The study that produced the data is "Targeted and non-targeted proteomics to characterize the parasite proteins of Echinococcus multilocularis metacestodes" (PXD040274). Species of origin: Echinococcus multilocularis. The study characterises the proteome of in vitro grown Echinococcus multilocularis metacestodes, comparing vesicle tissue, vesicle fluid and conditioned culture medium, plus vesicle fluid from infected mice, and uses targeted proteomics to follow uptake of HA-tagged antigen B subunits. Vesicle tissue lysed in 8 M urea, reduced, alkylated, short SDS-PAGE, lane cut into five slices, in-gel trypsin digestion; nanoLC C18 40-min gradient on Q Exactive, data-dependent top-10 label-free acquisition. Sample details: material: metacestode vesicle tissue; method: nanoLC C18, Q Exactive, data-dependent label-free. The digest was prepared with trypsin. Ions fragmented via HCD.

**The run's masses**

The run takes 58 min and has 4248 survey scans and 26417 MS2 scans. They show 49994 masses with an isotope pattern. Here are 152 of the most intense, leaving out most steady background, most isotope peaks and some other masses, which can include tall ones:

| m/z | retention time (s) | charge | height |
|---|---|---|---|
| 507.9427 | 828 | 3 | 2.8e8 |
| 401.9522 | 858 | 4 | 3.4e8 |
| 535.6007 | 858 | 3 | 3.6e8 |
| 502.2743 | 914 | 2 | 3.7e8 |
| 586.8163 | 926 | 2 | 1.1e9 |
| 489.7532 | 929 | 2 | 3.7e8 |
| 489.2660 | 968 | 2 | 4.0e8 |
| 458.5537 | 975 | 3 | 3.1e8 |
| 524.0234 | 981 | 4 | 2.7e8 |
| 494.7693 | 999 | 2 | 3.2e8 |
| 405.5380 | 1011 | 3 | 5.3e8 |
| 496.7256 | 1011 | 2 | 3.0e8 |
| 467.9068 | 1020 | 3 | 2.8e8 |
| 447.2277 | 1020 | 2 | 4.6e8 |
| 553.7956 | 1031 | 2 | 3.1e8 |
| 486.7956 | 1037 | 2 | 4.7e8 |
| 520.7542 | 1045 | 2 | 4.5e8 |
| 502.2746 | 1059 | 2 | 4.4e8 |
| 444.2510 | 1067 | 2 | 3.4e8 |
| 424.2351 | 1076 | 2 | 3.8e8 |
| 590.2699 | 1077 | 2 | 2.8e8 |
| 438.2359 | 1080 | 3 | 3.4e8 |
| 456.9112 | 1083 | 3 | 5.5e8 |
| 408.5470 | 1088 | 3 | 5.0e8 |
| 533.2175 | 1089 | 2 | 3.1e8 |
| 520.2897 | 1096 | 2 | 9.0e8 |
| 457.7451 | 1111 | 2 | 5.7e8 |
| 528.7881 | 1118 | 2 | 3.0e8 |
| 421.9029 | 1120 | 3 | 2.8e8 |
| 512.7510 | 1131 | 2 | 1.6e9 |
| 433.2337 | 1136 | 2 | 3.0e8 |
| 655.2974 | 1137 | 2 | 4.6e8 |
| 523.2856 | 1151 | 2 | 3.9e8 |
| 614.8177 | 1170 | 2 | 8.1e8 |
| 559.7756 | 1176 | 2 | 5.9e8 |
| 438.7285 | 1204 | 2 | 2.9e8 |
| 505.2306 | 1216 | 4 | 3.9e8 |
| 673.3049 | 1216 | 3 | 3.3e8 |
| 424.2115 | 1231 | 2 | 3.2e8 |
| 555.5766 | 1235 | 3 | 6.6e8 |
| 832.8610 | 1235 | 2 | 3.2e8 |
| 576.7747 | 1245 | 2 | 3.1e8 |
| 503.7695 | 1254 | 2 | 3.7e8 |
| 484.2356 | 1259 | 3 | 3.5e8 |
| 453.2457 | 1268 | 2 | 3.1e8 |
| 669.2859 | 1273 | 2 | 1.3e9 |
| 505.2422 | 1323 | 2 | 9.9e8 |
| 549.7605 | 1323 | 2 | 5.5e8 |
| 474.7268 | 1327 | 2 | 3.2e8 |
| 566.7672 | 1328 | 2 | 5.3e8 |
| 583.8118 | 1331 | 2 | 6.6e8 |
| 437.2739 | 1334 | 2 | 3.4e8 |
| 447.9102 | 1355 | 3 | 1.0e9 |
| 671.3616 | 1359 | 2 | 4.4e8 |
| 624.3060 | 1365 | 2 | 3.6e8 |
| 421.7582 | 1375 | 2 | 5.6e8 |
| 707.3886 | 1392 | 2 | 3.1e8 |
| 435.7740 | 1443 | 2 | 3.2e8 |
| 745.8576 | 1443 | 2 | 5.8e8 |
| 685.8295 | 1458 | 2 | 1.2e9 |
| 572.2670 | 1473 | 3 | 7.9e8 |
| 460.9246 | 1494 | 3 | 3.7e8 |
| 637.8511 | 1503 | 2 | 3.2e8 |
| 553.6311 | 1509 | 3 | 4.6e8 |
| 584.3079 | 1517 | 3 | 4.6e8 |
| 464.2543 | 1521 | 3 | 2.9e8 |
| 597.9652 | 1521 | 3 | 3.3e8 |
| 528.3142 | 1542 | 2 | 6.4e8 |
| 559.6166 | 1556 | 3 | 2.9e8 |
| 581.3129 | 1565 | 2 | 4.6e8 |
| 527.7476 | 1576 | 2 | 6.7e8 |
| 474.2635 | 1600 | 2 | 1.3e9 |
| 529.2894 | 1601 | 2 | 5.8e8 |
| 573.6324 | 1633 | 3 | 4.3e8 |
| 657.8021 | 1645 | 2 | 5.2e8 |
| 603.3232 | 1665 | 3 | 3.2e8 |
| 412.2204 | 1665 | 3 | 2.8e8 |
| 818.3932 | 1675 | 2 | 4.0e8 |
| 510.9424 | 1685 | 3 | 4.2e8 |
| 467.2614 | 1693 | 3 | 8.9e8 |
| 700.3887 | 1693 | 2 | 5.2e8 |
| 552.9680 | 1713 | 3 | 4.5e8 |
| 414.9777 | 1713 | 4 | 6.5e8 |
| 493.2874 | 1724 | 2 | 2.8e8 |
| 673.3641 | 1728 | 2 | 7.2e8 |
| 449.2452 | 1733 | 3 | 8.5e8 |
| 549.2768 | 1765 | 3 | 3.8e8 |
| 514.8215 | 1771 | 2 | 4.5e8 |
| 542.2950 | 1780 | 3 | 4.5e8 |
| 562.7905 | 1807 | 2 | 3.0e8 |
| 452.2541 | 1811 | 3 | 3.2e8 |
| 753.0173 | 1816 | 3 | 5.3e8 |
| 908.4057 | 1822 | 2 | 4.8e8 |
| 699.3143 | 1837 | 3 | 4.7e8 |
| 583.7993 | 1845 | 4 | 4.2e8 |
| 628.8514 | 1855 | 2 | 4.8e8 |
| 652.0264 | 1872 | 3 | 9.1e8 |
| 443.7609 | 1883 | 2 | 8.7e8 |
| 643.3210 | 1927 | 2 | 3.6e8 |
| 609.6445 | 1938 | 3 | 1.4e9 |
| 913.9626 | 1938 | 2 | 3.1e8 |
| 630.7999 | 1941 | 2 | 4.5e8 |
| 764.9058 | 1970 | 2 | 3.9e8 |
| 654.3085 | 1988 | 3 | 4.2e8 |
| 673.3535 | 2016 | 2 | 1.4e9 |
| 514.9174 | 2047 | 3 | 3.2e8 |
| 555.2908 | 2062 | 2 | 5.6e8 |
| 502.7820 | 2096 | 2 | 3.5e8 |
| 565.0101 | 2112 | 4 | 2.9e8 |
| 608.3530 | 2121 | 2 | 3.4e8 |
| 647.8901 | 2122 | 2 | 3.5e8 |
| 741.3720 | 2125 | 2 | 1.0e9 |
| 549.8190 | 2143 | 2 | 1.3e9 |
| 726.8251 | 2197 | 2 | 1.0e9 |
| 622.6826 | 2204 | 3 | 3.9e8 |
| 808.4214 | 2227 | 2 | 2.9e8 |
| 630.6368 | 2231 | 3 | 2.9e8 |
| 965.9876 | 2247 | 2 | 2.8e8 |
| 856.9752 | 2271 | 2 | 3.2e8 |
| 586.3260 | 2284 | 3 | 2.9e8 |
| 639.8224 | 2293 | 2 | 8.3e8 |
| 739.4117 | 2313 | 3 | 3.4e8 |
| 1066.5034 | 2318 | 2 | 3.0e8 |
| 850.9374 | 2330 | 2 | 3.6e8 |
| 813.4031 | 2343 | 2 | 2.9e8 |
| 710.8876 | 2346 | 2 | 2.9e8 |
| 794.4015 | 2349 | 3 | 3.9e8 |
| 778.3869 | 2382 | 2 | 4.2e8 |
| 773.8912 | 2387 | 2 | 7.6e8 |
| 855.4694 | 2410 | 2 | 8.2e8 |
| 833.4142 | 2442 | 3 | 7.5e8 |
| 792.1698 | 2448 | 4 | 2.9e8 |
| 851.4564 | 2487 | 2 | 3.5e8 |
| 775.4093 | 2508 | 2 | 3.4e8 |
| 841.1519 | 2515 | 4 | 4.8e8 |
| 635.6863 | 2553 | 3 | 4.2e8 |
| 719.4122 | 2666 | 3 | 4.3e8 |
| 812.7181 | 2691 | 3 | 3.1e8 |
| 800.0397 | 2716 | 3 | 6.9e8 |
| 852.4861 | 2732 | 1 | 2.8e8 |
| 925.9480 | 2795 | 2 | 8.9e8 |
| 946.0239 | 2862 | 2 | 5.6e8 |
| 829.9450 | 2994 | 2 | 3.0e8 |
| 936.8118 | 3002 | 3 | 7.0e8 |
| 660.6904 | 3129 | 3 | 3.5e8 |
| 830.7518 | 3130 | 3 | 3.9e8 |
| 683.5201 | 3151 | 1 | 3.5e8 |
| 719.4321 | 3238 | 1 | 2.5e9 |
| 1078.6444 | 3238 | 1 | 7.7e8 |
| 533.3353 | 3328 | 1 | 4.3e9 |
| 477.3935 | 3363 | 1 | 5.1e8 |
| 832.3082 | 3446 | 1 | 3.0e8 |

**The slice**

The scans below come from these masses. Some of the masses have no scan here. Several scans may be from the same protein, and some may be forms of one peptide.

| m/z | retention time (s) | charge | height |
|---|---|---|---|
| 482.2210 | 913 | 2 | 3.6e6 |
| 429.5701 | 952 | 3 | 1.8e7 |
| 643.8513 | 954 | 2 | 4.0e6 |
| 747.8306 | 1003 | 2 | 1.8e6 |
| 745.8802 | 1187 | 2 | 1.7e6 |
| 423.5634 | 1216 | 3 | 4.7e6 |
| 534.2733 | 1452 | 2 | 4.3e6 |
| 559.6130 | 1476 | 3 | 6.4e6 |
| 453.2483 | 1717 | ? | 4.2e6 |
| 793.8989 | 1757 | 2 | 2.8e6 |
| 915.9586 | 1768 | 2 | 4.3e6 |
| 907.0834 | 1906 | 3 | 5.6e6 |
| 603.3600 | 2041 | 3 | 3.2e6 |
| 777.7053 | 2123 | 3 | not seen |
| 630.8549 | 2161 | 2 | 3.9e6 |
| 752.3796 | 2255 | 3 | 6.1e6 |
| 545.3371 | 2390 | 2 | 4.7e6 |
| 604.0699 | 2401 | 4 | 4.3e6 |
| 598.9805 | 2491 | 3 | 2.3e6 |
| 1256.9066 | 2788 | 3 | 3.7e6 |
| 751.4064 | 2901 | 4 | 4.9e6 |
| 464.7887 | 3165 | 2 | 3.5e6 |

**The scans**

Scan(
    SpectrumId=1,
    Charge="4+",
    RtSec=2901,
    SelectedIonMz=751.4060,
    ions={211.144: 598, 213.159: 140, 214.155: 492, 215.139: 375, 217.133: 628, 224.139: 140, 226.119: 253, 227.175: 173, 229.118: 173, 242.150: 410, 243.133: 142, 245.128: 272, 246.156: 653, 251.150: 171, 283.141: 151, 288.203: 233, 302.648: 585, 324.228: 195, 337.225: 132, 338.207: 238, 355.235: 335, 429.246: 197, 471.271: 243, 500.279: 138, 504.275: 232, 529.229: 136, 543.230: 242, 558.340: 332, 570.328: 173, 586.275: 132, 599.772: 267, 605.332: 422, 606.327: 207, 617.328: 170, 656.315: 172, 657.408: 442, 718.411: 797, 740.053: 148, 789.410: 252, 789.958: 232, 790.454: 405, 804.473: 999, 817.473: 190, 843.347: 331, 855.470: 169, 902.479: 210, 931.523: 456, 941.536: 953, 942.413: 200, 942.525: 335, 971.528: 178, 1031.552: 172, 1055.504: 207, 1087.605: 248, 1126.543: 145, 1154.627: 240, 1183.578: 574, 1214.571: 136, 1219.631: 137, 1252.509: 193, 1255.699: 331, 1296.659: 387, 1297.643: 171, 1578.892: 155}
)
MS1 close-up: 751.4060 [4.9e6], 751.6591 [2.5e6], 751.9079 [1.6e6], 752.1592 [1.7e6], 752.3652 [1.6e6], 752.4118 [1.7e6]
Explained peaks:
211.144: b2
324.228: int. ILP
471.271: y8^2+
558.340: y5
599.772: b10^2+
656.315: b11^2+
657.408: y6
789.958: y14^2+
790.454: y14^2+ 13C
804.473: y7
941.536: y8
1031.552: b18^2+
1154.627: y10
1255.699: y11
1578.892: y14
Call: IPFSDNIC(+57.02)NHILPLITNVHFVNGLVR - 90%
Protein: Phosphatidylinositol 4-kinase type 2 (EmuJ_000947300, A0A068YHH4)

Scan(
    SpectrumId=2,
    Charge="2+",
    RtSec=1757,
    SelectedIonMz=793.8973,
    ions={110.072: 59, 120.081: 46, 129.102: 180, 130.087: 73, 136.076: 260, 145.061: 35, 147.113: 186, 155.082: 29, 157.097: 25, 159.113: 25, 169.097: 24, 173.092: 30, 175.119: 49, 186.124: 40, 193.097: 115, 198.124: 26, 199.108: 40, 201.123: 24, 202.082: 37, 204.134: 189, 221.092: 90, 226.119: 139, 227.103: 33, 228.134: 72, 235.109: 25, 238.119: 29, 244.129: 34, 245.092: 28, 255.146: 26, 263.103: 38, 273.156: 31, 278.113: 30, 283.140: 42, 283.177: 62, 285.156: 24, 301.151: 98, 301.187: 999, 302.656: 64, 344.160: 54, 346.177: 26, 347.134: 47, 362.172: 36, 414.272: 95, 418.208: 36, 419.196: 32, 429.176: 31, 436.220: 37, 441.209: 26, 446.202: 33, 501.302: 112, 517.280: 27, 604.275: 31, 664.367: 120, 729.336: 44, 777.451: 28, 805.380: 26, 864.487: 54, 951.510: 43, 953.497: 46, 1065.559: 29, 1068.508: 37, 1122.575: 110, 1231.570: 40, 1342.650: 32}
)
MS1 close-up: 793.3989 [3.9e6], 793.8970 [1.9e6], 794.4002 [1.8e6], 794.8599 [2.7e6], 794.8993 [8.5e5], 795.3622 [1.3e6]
Explained peaks:
129.102: y1-18
130.087: y1-17
136.076: Imm-Y
145.061: b2
147.113: y1
155.082: int. PG
157.097: int. VG
186.124: y2-18
193.097: int. GY-28
201.123: int. SI
202.082: int. NS
204.134: y2
221.092: int. GY
226.119: b3-18
244.129: b3
273.156: a4
278.113: int. GYG
283.140: b4-18
283.177: y3-18
301.151: b4
301.187: y3
414.272: y4
446.202: b5-18
501.302: y5
664.367: y6
777.451: y7
864.487: y8
951.510: y9
1065.559: y10
1122.575: y11
Call: GSVGYGNSSIYSLPGK picked at isotope +1 - 99%
Protein: Acylamino-acid-releasing enzyme (EmuJ_000843300, A0A068Y8H5)

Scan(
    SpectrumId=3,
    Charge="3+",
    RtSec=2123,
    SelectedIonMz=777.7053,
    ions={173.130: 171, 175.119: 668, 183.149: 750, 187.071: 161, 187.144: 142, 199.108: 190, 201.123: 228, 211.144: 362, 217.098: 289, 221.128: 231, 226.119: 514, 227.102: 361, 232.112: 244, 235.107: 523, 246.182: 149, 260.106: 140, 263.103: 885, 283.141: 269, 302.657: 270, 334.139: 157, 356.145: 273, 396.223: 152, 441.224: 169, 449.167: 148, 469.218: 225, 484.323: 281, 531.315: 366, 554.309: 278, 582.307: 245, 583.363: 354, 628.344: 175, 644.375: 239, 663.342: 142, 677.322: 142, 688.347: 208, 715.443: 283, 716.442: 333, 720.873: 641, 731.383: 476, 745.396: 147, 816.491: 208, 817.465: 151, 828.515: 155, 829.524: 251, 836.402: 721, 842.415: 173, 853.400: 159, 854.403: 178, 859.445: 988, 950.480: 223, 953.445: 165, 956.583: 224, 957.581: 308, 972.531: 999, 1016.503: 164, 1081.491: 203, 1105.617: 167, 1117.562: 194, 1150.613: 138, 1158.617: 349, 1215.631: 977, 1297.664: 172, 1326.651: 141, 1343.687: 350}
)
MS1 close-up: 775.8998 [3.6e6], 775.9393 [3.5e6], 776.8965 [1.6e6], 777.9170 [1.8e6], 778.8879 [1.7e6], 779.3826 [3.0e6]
Explained peaks:
235.107: a2
263.103: b2
334.139: b3
449.167: b4
688.347: y5
836.402: y14^2+
1016.503: y8
1117.562: y9
Call: FDADPLPEEAQTSLQHQFEK picked at isotope +1 - 90%
Protein: Phosphatidylinositol 4-kinase type 2 (EmuJ_000947300, A0A068YHH4)

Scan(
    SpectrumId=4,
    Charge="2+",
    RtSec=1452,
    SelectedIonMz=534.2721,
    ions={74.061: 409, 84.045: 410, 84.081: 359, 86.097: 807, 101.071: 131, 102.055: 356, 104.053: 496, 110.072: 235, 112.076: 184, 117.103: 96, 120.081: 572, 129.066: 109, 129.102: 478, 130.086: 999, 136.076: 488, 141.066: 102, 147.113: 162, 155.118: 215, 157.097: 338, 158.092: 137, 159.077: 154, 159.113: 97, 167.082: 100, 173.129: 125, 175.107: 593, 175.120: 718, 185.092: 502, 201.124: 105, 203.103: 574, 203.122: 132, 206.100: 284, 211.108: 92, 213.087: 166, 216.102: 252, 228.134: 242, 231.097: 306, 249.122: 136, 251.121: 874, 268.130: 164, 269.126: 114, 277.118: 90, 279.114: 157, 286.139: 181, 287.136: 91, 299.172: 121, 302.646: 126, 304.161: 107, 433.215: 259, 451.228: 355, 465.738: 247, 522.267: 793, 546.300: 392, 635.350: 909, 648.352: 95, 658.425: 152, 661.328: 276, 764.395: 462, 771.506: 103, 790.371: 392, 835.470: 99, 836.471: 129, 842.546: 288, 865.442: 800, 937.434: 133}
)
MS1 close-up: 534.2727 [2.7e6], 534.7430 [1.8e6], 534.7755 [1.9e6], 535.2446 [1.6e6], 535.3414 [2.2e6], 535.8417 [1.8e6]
Explained peaks: nothing assigned
Call: no confident match
Part of the spectrum fits: MFEDLGNSR/2 at m/z 534.74, with y1 175.120, b2 279.114, y4 433.215, y5 546.300, y6 661.328, y7 790.371, y8 937.434

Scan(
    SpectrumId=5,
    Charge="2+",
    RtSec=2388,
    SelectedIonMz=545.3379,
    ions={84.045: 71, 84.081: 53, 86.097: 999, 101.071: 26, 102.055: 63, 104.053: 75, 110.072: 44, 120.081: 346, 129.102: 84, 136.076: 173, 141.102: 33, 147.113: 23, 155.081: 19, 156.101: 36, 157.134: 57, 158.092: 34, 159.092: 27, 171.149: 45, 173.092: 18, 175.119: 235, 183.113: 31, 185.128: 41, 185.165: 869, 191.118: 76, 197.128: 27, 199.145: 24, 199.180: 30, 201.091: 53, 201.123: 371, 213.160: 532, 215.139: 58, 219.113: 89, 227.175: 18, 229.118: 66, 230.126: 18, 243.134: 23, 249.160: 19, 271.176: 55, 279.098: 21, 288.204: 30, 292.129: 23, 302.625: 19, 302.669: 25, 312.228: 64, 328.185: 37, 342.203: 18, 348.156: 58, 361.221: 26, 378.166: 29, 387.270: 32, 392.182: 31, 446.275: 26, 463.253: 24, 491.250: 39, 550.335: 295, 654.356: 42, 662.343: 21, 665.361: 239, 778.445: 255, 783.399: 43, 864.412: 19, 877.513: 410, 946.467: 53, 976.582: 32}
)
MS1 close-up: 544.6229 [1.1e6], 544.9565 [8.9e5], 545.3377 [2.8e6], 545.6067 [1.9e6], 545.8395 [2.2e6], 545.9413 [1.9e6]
Explained peaks:
86.097: Imm-L/I
136.076: Imm-Y
158.092: y1-17
171.149: int. VV-28
175.119: y1
185.165: a2
199.145: int. VV
201.123: int. LD-28
213.160: b2
229.118: int. LD
271.176: y2-17
279.098: int. DY
288.204: y2
312.228: b3
328.185: int. VLD
378.166: int. DYV
387.270: y3
392.182: int. LDY
491.250: int. VLDY
550.335: y4
665.361: y5
778.445: y6
877.513: y7
976.582: y8
Call: LVVLDYVIR - 99%
Protein: Phosphatidylinositol 4-kinase type 2 (EmuJ_000947300, A0A068YHH4)

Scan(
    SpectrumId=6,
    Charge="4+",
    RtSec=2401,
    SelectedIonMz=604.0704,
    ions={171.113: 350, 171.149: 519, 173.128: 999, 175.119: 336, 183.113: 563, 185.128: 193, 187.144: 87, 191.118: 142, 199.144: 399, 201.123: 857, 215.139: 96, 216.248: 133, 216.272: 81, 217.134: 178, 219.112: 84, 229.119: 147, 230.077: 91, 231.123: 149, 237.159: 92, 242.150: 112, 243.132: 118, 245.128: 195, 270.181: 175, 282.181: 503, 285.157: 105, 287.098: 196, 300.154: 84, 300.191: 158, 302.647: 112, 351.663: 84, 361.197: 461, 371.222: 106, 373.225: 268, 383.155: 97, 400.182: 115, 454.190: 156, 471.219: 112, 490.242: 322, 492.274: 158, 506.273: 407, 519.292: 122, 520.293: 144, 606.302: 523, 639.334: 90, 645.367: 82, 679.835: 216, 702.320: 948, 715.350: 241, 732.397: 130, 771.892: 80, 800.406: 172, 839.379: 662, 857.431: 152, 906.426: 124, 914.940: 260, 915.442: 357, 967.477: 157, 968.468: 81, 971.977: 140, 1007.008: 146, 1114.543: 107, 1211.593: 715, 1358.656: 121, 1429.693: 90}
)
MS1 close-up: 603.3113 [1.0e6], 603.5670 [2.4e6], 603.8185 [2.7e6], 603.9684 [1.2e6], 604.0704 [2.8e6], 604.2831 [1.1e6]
Explained peaks:
171.113: int. VA
171.149: int. VV-28
173.128: a2
175.119: y1
183.113: b2-18
185.128: int. AI
191.118: int. AF-28
199.144: int. VV
201.123: b2
217.134: int. FP-28
219.112: int. AF
229.119: int. ID
230.077: int. DN
242.150: int. GLA
245.128: int. FP
270.181: int. VVA
282.181: b3-18
285.157: int. NGL
287.098: int. DNG
300.154: int. AID
300.191: b3
351.663: y5^2+
361.197: y2
373.225: int. PFK
400.182: int. IDNG
490.242: y3
520.293: int. FPFK
606.302: y9^2+
679.835: y10^2+
702.320: y5
715.350: y11^2+
771.892: y12^2+
800.406: y13^2+
839.379: y6
857.431: y14^2+
906.426: y15-17^2+
914.940: y15^2+
915.442: y15^2+ 13C
967.477: y7
1007.008: y17^2+
1114.543: y8
1211.593: y9
1358.656: y10
1429.693: y11
Call: VTVVAIDNGLAFPFKHPDEWR picked at isotope +2 - 98%
Protein: Phosphatidylinositol 4-kinase type 2 (EmuJ_000947300, A0A068YHH4)

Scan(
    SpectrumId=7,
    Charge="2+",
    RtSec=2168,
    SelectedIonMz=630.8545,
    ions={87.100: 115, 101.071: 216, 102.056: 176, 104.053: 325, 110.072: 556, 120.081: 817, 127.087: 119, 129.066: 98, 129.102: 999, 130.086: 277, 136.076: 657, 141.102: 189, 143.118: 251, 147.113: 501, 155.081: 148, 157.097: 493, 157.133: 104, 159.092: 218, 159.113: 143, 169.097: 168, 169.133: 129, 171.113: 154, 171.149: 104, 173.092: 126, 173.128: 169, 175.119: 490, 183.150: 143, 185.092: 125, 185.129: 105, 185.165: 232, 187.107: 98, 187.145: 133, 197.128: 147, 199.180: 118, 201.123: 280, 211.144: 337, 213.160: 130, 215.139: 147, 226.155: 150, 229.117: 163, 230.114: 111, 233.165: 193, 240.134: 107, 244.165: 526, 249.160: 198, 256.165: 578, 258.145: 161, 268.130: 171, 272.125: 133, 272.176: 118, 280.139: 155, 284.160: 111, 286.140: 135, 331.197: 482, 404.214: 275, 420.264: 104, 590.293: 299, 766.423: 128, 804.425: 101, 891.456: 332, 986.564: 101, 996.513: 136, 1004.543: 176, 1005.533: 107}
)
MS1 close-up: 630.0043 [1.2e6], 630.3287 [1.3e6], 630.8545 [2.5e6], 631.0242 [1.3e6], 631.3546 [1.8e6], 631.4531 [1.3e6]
Explained peaks:
102.056: Imm-E
129.102: a2
130.086: y1-17
147.113: y1
157.097: b2
159.092: Imm-W
256.165: b3
258.145: y2-18
404.214: y4
590.293: y5
804.425: y7
891.456: y8
1004.543: y9
Call: GVVLSTIWGAEK picked at isotope +1 - 99%
Protein: Acylamino-acid-releasing enzyme (EmuJ_000843300, A0A068Y8H5)

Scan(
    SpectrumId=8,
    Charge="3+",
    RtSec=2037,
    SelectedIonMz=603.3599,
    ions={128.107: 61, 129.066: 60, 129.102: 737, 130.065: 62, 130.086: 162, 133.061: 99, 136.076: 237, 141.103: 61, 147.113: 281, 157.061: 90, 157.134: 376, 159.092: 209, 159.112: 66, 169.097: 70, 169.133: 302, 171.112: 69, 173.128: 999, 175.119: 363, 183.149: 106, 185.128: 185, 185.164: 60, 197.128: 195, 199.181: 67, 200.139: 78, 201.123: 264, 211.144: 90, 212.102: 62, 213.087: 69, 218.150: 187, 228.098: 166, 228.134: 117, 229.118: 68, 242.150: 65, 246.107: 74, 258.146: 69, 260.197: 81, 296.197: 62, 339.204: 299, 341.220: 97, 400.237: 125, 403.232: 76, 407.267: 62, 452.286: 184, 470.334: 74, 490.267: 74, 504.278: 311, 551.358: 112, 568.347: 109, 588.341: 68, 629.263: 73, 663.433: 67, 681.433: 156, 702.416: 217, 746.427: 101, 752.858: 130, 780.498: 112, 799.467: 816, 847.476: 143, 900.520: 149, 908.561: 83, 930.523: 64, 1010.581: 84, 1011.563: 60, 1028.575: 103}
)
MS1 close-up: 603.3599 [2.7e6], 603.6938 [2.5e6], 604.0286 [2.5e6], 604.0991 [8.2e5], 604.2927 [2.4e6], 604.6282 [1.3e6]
Explained peaks:
175.119: y1
296.197: int. PVV
339.204: int. PLQ
341.220: b6^2+
400.237: y7^2+
403.232: y3
452.286: int. PLQL
504.278: y4
551.358: int. PLQLV
568.347: b5
681.433: b6
702.416: y6
780.498: b7
799.467: y7
900.520: y8
908.561: b8
1010.581: y9-18
1011.563: y9-17
1028.575: y9
Call: KTPLQLVQTPVVTVER - 99%
Protein: Phosphatidylinositol 4-kinase type 2 (EmuJ_000947300, A0A068YHH4)

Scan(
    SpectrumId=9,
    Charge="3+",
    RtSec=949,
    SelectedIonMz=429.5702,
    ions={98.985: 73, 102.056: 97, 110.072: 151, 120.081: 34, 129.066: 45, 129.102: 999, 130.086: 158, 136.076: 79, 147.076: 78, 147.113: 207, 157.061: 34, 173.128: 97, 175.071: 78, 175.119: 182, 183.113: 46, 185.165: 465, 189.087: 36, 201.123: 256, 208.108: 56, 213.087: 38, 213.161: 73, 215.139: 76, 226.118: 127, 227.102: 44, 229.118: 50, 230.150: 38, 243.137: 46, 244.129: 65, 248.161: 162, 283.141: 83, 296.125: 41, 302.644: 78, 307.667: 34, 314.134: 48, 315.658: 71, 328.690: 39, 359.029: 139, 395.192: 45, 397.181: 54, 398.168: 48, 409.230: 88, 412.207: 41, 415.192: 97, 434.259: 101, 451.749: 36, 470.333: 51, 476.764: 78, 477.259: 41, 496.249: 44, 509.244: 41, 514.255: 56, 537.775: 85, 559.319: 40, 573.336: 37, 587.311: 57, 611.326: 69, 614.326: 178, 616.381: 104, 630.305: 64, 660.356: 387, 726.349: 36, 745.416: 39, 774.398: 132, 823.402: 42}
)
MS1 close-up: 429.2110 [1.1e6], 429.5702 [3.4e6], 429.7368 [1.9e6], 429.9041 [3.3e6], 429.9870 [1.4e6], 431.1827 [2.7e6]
Explained peaks:
102.056: Imm-E
129.102: y1-18
130.086: y1-17
147.113: y1
185.165: a2
213.161: b2
230.150: y2-18
248.161: y2
296.125: int. PES-18
314.134: int. PES
415.192: int. GDKN
434.259: y4
451.749: y8^2+
537.775: y10^2+
587.311: y11^2+
660.356: y6
774.398: y7
Call: IVGDKNPESVTK - 99%
Protein: Acylamino-acid-releasing enzyme (EmuJ_000843300, A0A068Y8H5)

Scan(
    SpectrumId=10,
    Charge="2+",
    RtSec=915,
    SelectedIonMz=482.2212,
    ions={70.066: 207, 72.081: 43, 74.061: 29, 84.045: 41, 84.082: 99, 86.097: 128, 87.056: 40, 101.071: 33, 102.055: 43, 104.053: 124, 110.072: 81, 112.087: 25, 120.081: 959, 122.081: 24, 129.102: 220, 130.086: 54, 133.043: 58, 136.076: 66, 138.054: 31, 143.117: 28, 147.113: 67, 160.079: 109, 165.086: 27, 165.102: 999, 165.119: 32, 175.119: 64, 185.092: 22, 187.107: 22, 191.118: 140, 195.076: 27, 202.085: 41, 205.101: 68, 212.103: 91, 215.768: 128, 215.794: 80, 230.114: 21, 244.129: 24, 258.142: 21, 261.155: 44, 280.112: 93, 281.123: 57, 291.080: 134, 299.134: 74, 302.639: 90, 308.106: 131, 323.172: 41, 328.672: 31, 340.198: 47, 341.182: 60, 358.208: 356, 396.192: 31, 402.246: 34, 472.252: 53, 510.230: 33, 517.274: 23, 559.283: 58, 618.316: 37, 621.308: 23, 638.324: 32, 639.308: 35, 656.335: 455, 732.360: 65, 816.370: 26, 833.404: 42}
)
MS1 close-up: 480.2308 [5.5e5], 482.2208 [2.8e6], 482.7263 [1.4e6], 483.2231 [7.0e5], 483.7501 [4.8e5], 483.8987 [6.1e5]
Explained peaks:
70.066: Imm-P
84.082: Imm-K-17
87.056: Imm-N
120.081: Imm-F
129.102: y1-18
130.086: y1-17
133.043: Imm-C(cam)
147.113: y1
185.092: int. PS
212.103: int. NP
244.129: y2-17
261.155: y2
280.112: a2
281.123: int. PSN-18
299.134: int. PSN
308.106: b2
328.672: y6^2+
340.198: y3-18
341.182: y3-17
358.208: y3
472.252: y4
510.230: int. PSNPN
559.283: y5
638.324: y6-18
639.308: y6-17
656.335: y6
816.370: y7
Call: FC(+57.02)PSNPNK - 99%
Protein: Acylamino-acid-releasing enzyme (EmuJ_000843300, A0A068Y8H5)
Probable co-eluting peptide: MTNTDLNR/2 at m/z 482.73, with y1 175.119, y3 402.246, y4 517.274, y5 618.316, y6 732.360

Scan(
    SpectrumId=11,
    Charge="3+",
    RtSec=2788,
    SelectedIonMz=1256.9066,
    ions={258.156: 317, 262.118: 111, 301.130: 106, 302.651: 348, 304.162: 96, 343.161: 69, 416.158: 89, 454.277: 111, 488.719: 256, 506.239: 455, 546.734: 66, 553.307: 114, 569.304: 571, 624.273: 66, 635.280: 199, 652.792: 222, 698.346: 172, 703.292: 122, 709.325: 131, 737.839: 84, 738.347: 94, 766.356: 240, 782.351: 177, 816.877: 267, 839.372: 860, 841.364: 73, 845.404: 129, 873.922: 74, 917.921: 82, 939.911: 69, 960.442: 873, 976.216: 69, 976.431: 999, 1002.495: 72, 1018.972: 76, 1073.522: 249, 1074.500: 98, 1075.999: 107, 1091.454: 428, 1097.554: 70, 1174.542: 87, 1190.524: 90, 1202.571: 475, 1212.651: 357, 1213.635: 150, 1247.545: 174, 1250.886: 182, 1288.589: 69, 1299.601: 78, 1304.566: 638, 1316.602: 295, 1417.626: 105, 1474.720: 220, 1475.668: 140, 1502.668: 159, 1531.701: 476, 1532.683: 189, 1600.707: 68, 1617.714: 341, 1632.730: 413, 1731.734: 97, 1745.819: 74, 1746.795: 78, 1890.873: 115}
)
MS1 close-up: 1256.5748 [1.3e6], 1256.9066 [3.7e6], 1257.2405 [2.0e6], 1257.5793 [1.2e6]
Explained peaks: nothing assigned
Call: no peptide assigned

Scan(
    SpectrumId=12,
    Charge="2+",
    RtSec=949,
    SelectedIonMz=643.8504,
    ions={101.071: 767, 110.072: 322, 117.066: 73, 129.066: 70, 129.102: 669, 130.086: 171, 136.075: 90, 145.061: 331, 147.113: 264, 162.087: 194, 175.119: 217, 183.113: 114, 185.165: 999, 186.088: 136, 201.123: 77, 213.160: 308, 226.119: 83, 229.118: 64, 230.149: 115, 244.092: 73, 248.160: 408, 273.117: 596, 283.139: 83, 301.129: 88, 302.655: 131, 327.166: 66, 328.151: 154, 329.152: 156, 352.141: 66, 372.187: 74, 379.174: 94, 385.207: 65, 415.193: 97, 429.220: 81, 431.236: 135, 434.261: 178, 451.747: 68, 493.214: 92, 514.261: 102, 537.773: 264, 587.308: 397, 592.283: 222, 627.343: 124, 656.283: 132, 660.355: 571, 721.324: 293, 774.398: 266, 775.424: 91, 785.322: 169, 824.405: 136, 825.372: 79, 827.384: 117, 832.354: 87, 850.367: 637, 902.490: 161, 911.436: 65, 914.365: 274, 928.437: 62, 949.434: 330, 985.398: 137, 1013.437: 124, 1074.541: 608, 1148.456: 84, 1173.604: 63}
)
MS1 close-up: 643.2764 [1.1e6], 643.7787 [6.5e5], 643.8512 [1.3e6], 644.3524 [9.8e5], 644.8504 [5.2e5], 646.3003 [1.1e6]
The same neutral mass as scan 9, at another charge and at about the same time. Recurring here: scan 9's y1, y2, y4, y6, y7, y8^2+, y10^2+ and y11^2+.
Explained peaks:
129.102: y1-18
130.086: y1-17
147.113: y1
185.165: a2
213.160: b2
230.149: y2-18
248.160: y2
385.207: b4
415.193: int. GDKN
434.261: y4
451.747: y8^2+
537.773: y10^2+
587.308: y11^2+
627.343: b6
660.355: y6
774.398: y7
902.490: y8
1074.541: y10
1173.604: y11
Call: IVGDKNPESVTK - 99%
Protein: Acylamino-acid-releasing enzyme (EmuJ_000843300, A0A068Y8H5)

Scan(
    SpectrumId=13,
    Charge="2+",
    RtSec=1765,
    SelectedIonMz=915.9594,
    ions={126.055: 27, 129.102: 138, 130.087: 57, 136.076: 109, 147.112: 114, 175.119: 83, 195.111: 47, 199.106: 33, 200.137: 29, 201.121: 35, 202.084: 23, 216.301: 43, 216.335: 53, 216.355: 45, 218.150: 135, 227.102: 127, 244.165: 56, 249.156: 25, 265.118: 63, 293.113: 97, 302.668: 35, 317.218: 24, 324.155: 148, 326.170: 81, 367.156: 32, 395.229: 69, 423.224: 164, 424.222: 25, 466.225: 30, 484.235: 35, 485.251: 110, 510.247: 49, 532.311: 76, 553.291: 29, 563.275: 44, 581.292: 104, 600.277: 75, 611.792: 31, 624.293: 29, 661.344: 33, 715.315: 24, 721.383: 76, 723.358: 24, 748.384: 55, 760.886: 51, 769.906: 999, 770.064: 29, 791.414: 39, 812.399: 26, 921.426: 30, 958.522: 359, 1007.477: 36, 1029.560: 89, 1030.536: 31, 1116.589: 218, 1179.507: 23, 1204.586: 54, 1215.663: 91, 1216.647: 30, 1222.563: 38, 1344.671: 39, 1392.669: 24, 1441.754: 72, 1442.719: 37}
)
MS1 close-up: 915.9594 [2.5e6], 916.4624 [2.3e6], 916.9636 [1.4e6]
Explained peaks:
129.102: y1-18
130.087: y1-17
136.076: Imm-Y
147.112: y1
199.106: int. EP-28
201.121: y2-17
218.150: y2
227.102: int. EP
265.118: a2
293.113: b2
317.218: y3
324.155: int. EPP
326.170: int. PEV
423.224: int. PPEV
532.311: y6
581.292: int. PPEVSA
721.383: y15^2+
748.384: y8
769.906: y16^2+
958.522: y10
1029.560: y11
1116.589: y12
1215.663: y13
1441.754: y15
Call: YEPPEVSAPLSEGGTVAK - 99%
Protein: Phosphatidylinositol 4-kinase type 2 (EmuJ_000947300, A0A068YHH4)

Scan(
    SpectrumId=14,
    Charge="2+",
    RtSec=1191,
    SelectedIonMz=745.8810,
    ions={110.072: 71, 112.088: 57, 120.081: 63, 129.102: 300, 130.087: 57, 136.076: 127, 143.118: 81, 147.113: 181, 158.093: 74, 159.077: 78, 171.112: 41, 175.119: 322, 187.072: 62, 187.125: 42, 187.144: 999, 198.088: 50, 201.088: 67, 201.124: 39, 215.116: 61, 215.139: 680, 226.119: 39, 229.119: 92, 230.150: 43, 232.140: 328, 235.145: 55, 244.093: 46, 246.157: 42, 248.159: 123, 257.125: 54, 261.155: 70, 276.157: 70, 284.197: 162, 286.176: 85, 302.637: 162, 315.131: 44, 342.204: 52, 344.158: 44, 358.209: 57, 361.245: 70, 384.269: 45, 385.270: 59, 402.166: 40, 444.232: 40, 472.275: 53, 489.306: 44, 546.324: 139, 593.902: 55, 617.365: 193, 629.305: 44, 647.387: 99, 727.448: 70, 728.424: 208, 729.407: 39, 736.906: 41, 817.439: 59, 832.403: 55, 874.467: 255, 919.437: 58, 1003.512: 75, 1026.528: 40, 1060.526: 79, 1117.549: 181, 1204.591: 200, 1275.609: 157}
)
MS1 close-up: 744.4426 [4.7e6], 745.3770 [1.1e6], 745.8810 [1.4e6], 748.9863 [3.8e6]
Explained peaks:
129.102: y1-18
130.087: y1-17
147.113: y1
159.077: int. AS
187.072: int. GE
187.144: a2
201.088: int. AE
215.139: b2
230.150: y2-18
244.093: int. GGE
248.159: y2
257.125: int. AGQ
286.176: b3
315.131: int. GEGA
361.245: y3
472.275: y4-17
489.306: y4
546.324: y5
617.365: y6
629.305: y14-18^2+
817.439: y8
874.467: y9
1003.512: y10
1060.526: y11
1117.549: y12
1204.591: y13
1275.609: y14
Call: TLASGGEGAEAGQITK picked at isotope +1 - 99%
Protein: Pleckstrin homology domain-containing family A member 8 (EmuJ_000294450, A0A068XXC2)

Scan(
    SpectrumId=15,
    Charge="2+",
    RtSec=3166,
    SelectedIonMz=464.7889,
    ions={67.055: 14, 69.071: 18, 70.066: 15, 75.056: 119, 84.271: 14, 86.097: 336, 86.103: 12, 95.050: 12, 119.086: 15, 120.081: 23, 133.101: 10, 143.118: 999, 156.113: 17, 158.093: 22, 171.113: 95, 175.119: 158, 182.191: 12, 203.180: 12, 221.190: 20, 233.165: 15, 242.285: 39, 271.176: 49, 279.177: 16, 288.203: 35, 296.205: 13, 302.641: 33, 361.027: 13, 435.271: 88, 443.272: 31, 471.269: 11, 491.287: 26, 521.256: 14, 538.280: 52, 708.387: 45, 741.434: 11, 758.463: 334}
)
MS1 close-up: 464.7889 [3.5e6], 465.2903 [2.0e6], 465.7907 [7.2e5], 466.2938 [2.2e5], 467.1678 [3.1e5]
Explained peaks:
86.097: Imm-L/I
143.118: a2
158.093: y1-17
171.113: b2
175.119: y1
271.176: y2-17
288.203: y2
471.269: int. LRSN
741.434: y6-17
758.463: y6
Call: GLRSNLLR - 25%
Protein: Dynein heavy chain (A0A068Y5P9), if the peptide is right

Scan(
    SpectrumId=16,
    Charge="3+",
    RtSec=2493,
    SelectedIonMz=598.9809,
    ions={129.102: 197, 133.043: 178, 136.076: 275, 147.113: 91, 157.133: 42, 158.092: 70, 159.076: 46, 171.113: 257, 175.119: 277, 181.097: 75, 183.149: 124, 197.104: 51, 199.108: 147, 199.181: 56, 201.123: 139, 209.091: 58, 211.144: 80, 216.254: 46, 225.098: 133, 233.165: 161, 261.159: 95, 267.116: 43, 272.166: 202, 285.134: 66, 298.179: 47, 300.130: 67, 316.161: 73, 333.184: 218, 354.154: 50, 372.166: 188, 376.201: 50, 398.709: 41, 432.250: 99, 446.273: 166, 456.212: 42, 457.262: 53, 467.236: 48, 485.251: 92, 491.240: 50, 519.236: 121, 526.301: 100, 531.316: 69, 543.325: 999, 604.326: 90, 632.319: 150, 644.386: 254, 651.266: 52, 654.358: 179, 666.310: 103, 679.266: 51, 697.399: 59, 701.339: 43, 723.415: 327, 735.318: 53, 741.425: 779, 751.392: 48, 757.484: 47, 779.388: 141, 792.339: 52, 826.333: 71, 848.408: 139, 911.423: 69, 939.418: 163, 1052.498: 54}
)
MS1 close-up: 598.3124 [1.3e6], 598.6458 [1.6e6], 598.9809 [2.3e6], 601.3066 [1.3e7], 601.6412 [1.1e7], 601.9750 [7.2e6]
Explained peaks:
133.043: Imm-C(cam)
158.092: y1-17
159.076: int. SA
171.113: int. PT-28
175.119: y1
181.097: int. PT-18
183.149: int. LP-28
197.104: int. SH-28
199.108: int. PT
201.123: int. LS
211.144: int. LP
225.098: int. SH
233.165: a2
261.159: b2
272.166: y5^2+
285.134: int. HF
298.179: int. PLS
316.161: y3-17
333.184: y3
354.154: int. FSH-18
372.166: int. FSH
446.273: y4
467.236: b4-18
485.251: b4
519.236: int. FSHF
526.301: y5-17
543.325: y5
604.326: a5
632.319: b5
723.415: y7-18
741.425: y7
751.392: a6
779.388: b6
911.423: a7
939.418: b7
1052.498: b8
Call: IFSHFFC(+57.02)LPTPLSAR picked at isotope +2 - 99%
Protein: Acylamino-acid-releasing enzyme (EmuJ_000843300, A0A068Y8H5)

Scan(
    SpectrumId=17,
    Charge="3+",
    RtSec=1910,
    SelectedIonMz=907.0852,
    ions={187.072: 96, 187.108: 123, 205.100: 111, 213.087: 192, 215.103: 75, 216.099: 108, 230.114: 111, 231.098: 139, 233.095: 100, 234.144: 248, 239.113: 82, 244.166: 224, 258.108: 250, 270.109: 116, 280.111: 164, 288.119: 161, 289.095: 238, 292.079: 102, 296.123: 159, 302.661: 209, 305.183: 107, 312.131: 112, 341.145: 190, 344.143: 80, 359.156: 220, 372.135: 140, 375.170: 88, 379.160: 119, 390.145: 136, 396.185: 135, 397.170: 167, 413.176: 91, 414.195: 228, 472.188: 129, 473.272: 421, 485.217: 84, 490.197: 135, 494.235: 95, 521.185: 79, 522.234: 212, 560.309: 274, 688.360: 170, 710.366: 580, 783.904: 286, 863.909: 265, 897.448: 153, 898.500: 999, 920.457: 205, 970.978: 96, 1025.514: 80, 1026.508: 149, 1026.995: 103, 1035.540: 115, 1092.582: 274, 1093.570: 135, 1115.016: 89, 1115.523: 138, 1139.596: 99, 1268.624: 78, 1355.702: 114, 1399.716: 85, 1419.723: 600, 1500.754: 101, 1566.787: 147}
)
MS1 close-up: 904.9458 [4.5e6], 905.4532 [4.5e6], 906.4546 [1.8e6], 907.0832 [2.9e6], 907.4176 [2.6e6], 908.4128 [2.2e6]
Explained peaks:
187.072: int. GE
205.100: int. TM-28
213.087: int. ET-18
216.099: int. QS
230.114: a3
231.098: int. ET
233.095: int. TM
234.144: y2
258.108: b3
270.109: int. GET-18
288.119: int. GET
289.095: int. C(+57.02)Q
292.079: int. MC(+57.02)
305.183: y3
341.145: b4-18
359.156: b4
372.135: int. C(+57.02)QT-18
375.170: int. TLC(+57.02)
390.145: int. C(+57.02)QT
472.188: b5-18
473.272: y5
490.197: b5
521.185: int. TMC(+57.02)Q
522.234: int. PTEGH
560.309: y6
688.360: y7
710.366: y14^2+
783.904: y15^2+
863.909: y16^2+
898.500: y9
920.457: y17^2+
970.978: y18^2+
1026.508: y19-17^2+
1035.540: y10
1092.582: y11
1115.016: y20^2+
1115.523: y20^2+ 13C
1419.723: y14
1566.787: y15
Call: AGETMC(+57.02)QTLC(+57.02)FPTEGHPIQSPAASK picked at isotope +1 - 99%
Protein: Acylamino-acid-releasing enzyme (EmuJ_000843300, A0A068Y8H5)

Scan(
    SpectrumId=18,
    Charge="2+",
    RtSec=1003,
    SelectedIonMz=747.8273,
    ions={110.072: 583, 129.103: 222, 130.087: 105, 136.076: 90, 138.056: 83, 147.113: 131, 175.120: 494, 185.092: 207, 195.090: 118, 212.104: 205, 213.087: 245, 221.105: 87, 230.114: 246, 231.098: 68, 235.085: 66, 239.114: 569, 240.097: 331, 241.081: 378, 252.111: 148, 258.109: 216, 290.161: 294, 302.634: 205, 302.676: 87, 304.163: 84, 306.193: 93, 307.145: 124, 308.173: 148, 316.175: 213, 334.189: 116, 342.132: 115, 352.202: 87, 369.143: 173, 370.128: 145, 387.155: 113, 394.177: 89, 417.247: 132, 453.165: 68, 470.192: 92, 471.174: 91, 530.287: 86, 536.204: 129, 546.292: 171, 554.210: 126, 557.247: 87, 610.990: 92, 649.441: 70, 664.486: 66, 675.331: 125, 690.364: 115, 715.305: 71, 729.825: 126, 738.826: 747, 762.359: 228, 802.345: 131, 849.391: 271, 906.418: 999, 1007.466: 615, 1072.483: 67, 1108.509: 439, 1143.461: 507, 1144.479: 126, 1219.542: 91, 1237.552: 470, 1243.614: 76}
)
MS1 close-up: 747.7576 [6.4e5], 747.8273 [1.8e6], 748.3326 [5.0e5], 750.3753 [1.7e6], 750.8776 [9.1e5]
Explained peaks:
175.120: y1
213.087: int. ET-18
230.114: a2
231.098: int. ET
240.097: b2-18
241.081: b2-17
258.109: b2
304.163: y2
369.143: b3-18
370.128: b3-17
387.155: b3
417.247: y3
470.192: b4-18
471.174: b4-17
546.292: y4
675.331: y5
738.826: precursor-18^2+
762.359: y6
849.391: y7
906.418: y8
1007.466: y9
1108.509: y10
1219.542: y11-18
1237.552: y11
Call: QEETTGSSEELER - 90%
Protein: SAP (EmuJ_000294500, A0A068XT16)

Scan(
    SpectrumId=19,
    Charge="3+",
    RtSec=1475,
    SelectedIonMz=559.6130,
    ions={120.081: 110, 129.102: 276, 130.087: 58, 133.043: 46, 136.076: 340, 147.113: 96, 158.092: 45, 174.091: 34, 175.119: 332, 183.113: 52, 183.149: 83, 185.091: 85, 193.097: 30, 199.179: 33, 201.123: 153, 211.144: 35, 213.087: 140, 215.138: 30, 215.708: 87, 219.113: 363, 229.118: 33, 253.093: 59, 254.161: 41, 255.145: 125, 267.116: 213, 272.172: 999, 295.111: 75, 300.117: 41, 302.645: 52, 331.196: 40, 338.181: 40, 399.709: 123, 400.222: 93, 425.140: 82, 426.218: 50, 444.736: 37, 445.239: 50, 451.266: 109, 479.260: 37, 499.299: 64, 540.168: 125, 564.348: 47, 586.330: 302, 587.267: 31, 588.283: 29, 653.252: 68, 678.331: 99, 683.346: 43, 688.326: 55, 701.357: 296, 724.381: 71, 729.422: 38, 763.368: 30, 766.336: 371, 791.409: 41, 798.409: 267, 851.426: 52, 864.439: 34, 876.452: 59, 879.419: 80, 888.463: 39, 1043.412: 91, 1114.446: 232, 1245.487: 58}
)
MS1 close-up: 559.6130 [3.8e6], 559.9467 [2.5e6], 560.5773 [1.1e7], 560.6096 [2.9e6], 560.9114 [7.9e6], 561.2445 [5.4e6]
Explained peaks:
158.092: y1-17
175.119: y1
183.149: int. IP-28
185.091: int. PD-28
199.179: a2
201.123: int. ID-28
211.144: int. IP
213.087: int. PD
229.118: int. ID
253.093: int. DH
254.161: y2-18
255.145: y2-17
272.172: y2
300.117: int. PDS
399.709: y7^2+
425.140: int. DHGD
451.266: a4
479.260: b4
499.299: y4
586.330: y5
683.346: y6-18
701.357: y6
766.336: b7
798.409: y7
851.426: a8
879.419: b8
Call: LIDHGDDIPDSVQPR - 99%
Protein: Phosphatidylinositol 4-kinase type 2 (EmuJ_000947300, A0A068YHH4)

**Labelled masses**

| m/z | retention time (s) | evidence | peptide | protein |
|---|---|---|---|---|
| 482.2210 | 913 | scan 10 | FC(+57.02)PSNPNK | Acylamino-acid-releasing enzyme (A0A068Y8H5) |
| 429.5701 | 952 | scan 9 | IVGDKNPESVTK | Acylamino-acid-releasing enzyme (A0A068Y8H5) |
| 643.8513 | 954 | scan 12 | IVGDKNPESVTK | Acylamino-acid-releasing enzyme (A0A068Y8H5) |
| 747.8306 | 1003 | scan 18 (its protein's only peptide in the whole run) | QEETTGSSEELER | SAP (A0A068XT16) (rests on one peptide) |
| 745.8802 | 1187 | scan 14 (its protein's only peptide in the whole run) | TLASGGEGAEAGQITK picked at isotope +1 | Pleckstrin homology domain-containing family A member 8 (A0A068XXC2) (rests on one peptide) |
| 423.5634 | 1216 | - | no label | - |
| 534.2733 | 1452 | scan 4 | no label | - |
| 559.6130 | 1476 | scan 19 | LIDHGDDIPDSVQPR | Phosphatidylinositol 4-kinase type 2 (A0A068YHH4) |
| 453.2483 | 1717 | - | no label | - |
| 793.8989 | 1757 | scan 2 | GSVGYGNSSIYSLPGK picked at isotope +1 | Acylamino-acid-releasing enzyme (A0A068Y8H5) |
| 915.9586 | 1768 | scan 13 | YEPPEVSAPLSEGGTVAK | Phosphatidylinositol 4-kinase type 2 (A0A068YHH4) |
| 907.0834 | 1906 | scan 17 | AGETMC(+57.02)QTLC(+57.02)FPTEGHPIQSPAASK picked at isotope +1 | Acylamino-acid-releasing enzyme (A0A068Y8H5) |
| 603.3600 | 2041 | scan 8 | KTPLQLVQTPVVTVER | Phosphatidylinositol 4-kinase type 2 (A0A068YHH4) |
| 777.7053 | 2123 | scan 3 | FDADPLPEEAQTSLQHQFEK picked at isotope +1 | Phosphatidylinositol 4-kinase type 2 (A0A068YHH4) |
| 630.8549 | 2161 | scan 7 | GVVLSTIWGAEK picked at isotope +1 | Acylamino-acid-releasing enzyme (A0A068Y8H5) |
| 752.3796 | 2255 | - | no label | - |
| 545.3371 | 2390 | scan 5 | LVVLDYVIR | Phosphatidylinositol 4-kinase type 2 (A0A068YHH4) |
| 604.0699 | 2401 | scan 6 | VTVVAIDNGLAFPFKHPDEWR picked at isotope +2 | Phosphatidylinositol 4-kinase type 2 (A0A068YHH4) |
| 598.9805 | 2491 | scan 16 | IFSHFFC(+57.02)LPTPLSAR picked at isotope +2 | Acylamino-acid-releasing enzyme (A0A068Y8H5) |
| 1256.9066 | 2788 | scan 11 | no label | - |
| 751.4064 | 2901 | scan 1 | IPFSDNIC(+57.02)NHILPLITNVHFVNGLVR | Phosphatidylinositol 4-kinase type 2 (A0A068YHH4) |
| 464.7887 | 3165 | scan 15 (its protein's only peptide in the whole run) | GLRSNLLR (only a guess) | Dynein heavy chain (A0A068Y5P9), if the peptide is right (rests on one peptide) |

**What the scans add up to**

- Scans 1, 3, 5, 6, 8, 13 and 19: 7 peptides of Phosphatidylinositol 4-kinase type 2 (EmuJ_000947300, A0A068YHH4). These scans cover residues 36-64, 77-109, 113-133, 147-172 and 211-226 of its 302 residues.
- Scans 2, 7, 9, 10, 12, 16 and 17: 6 peptides of Acylamino-acid-releasing enzyme (EmuJ_000843300, A0A068Y8H5). These scans cover residues 15-29, 189-196, 206-217, 405-416, 600-615 and 780-804 of its 823 residues.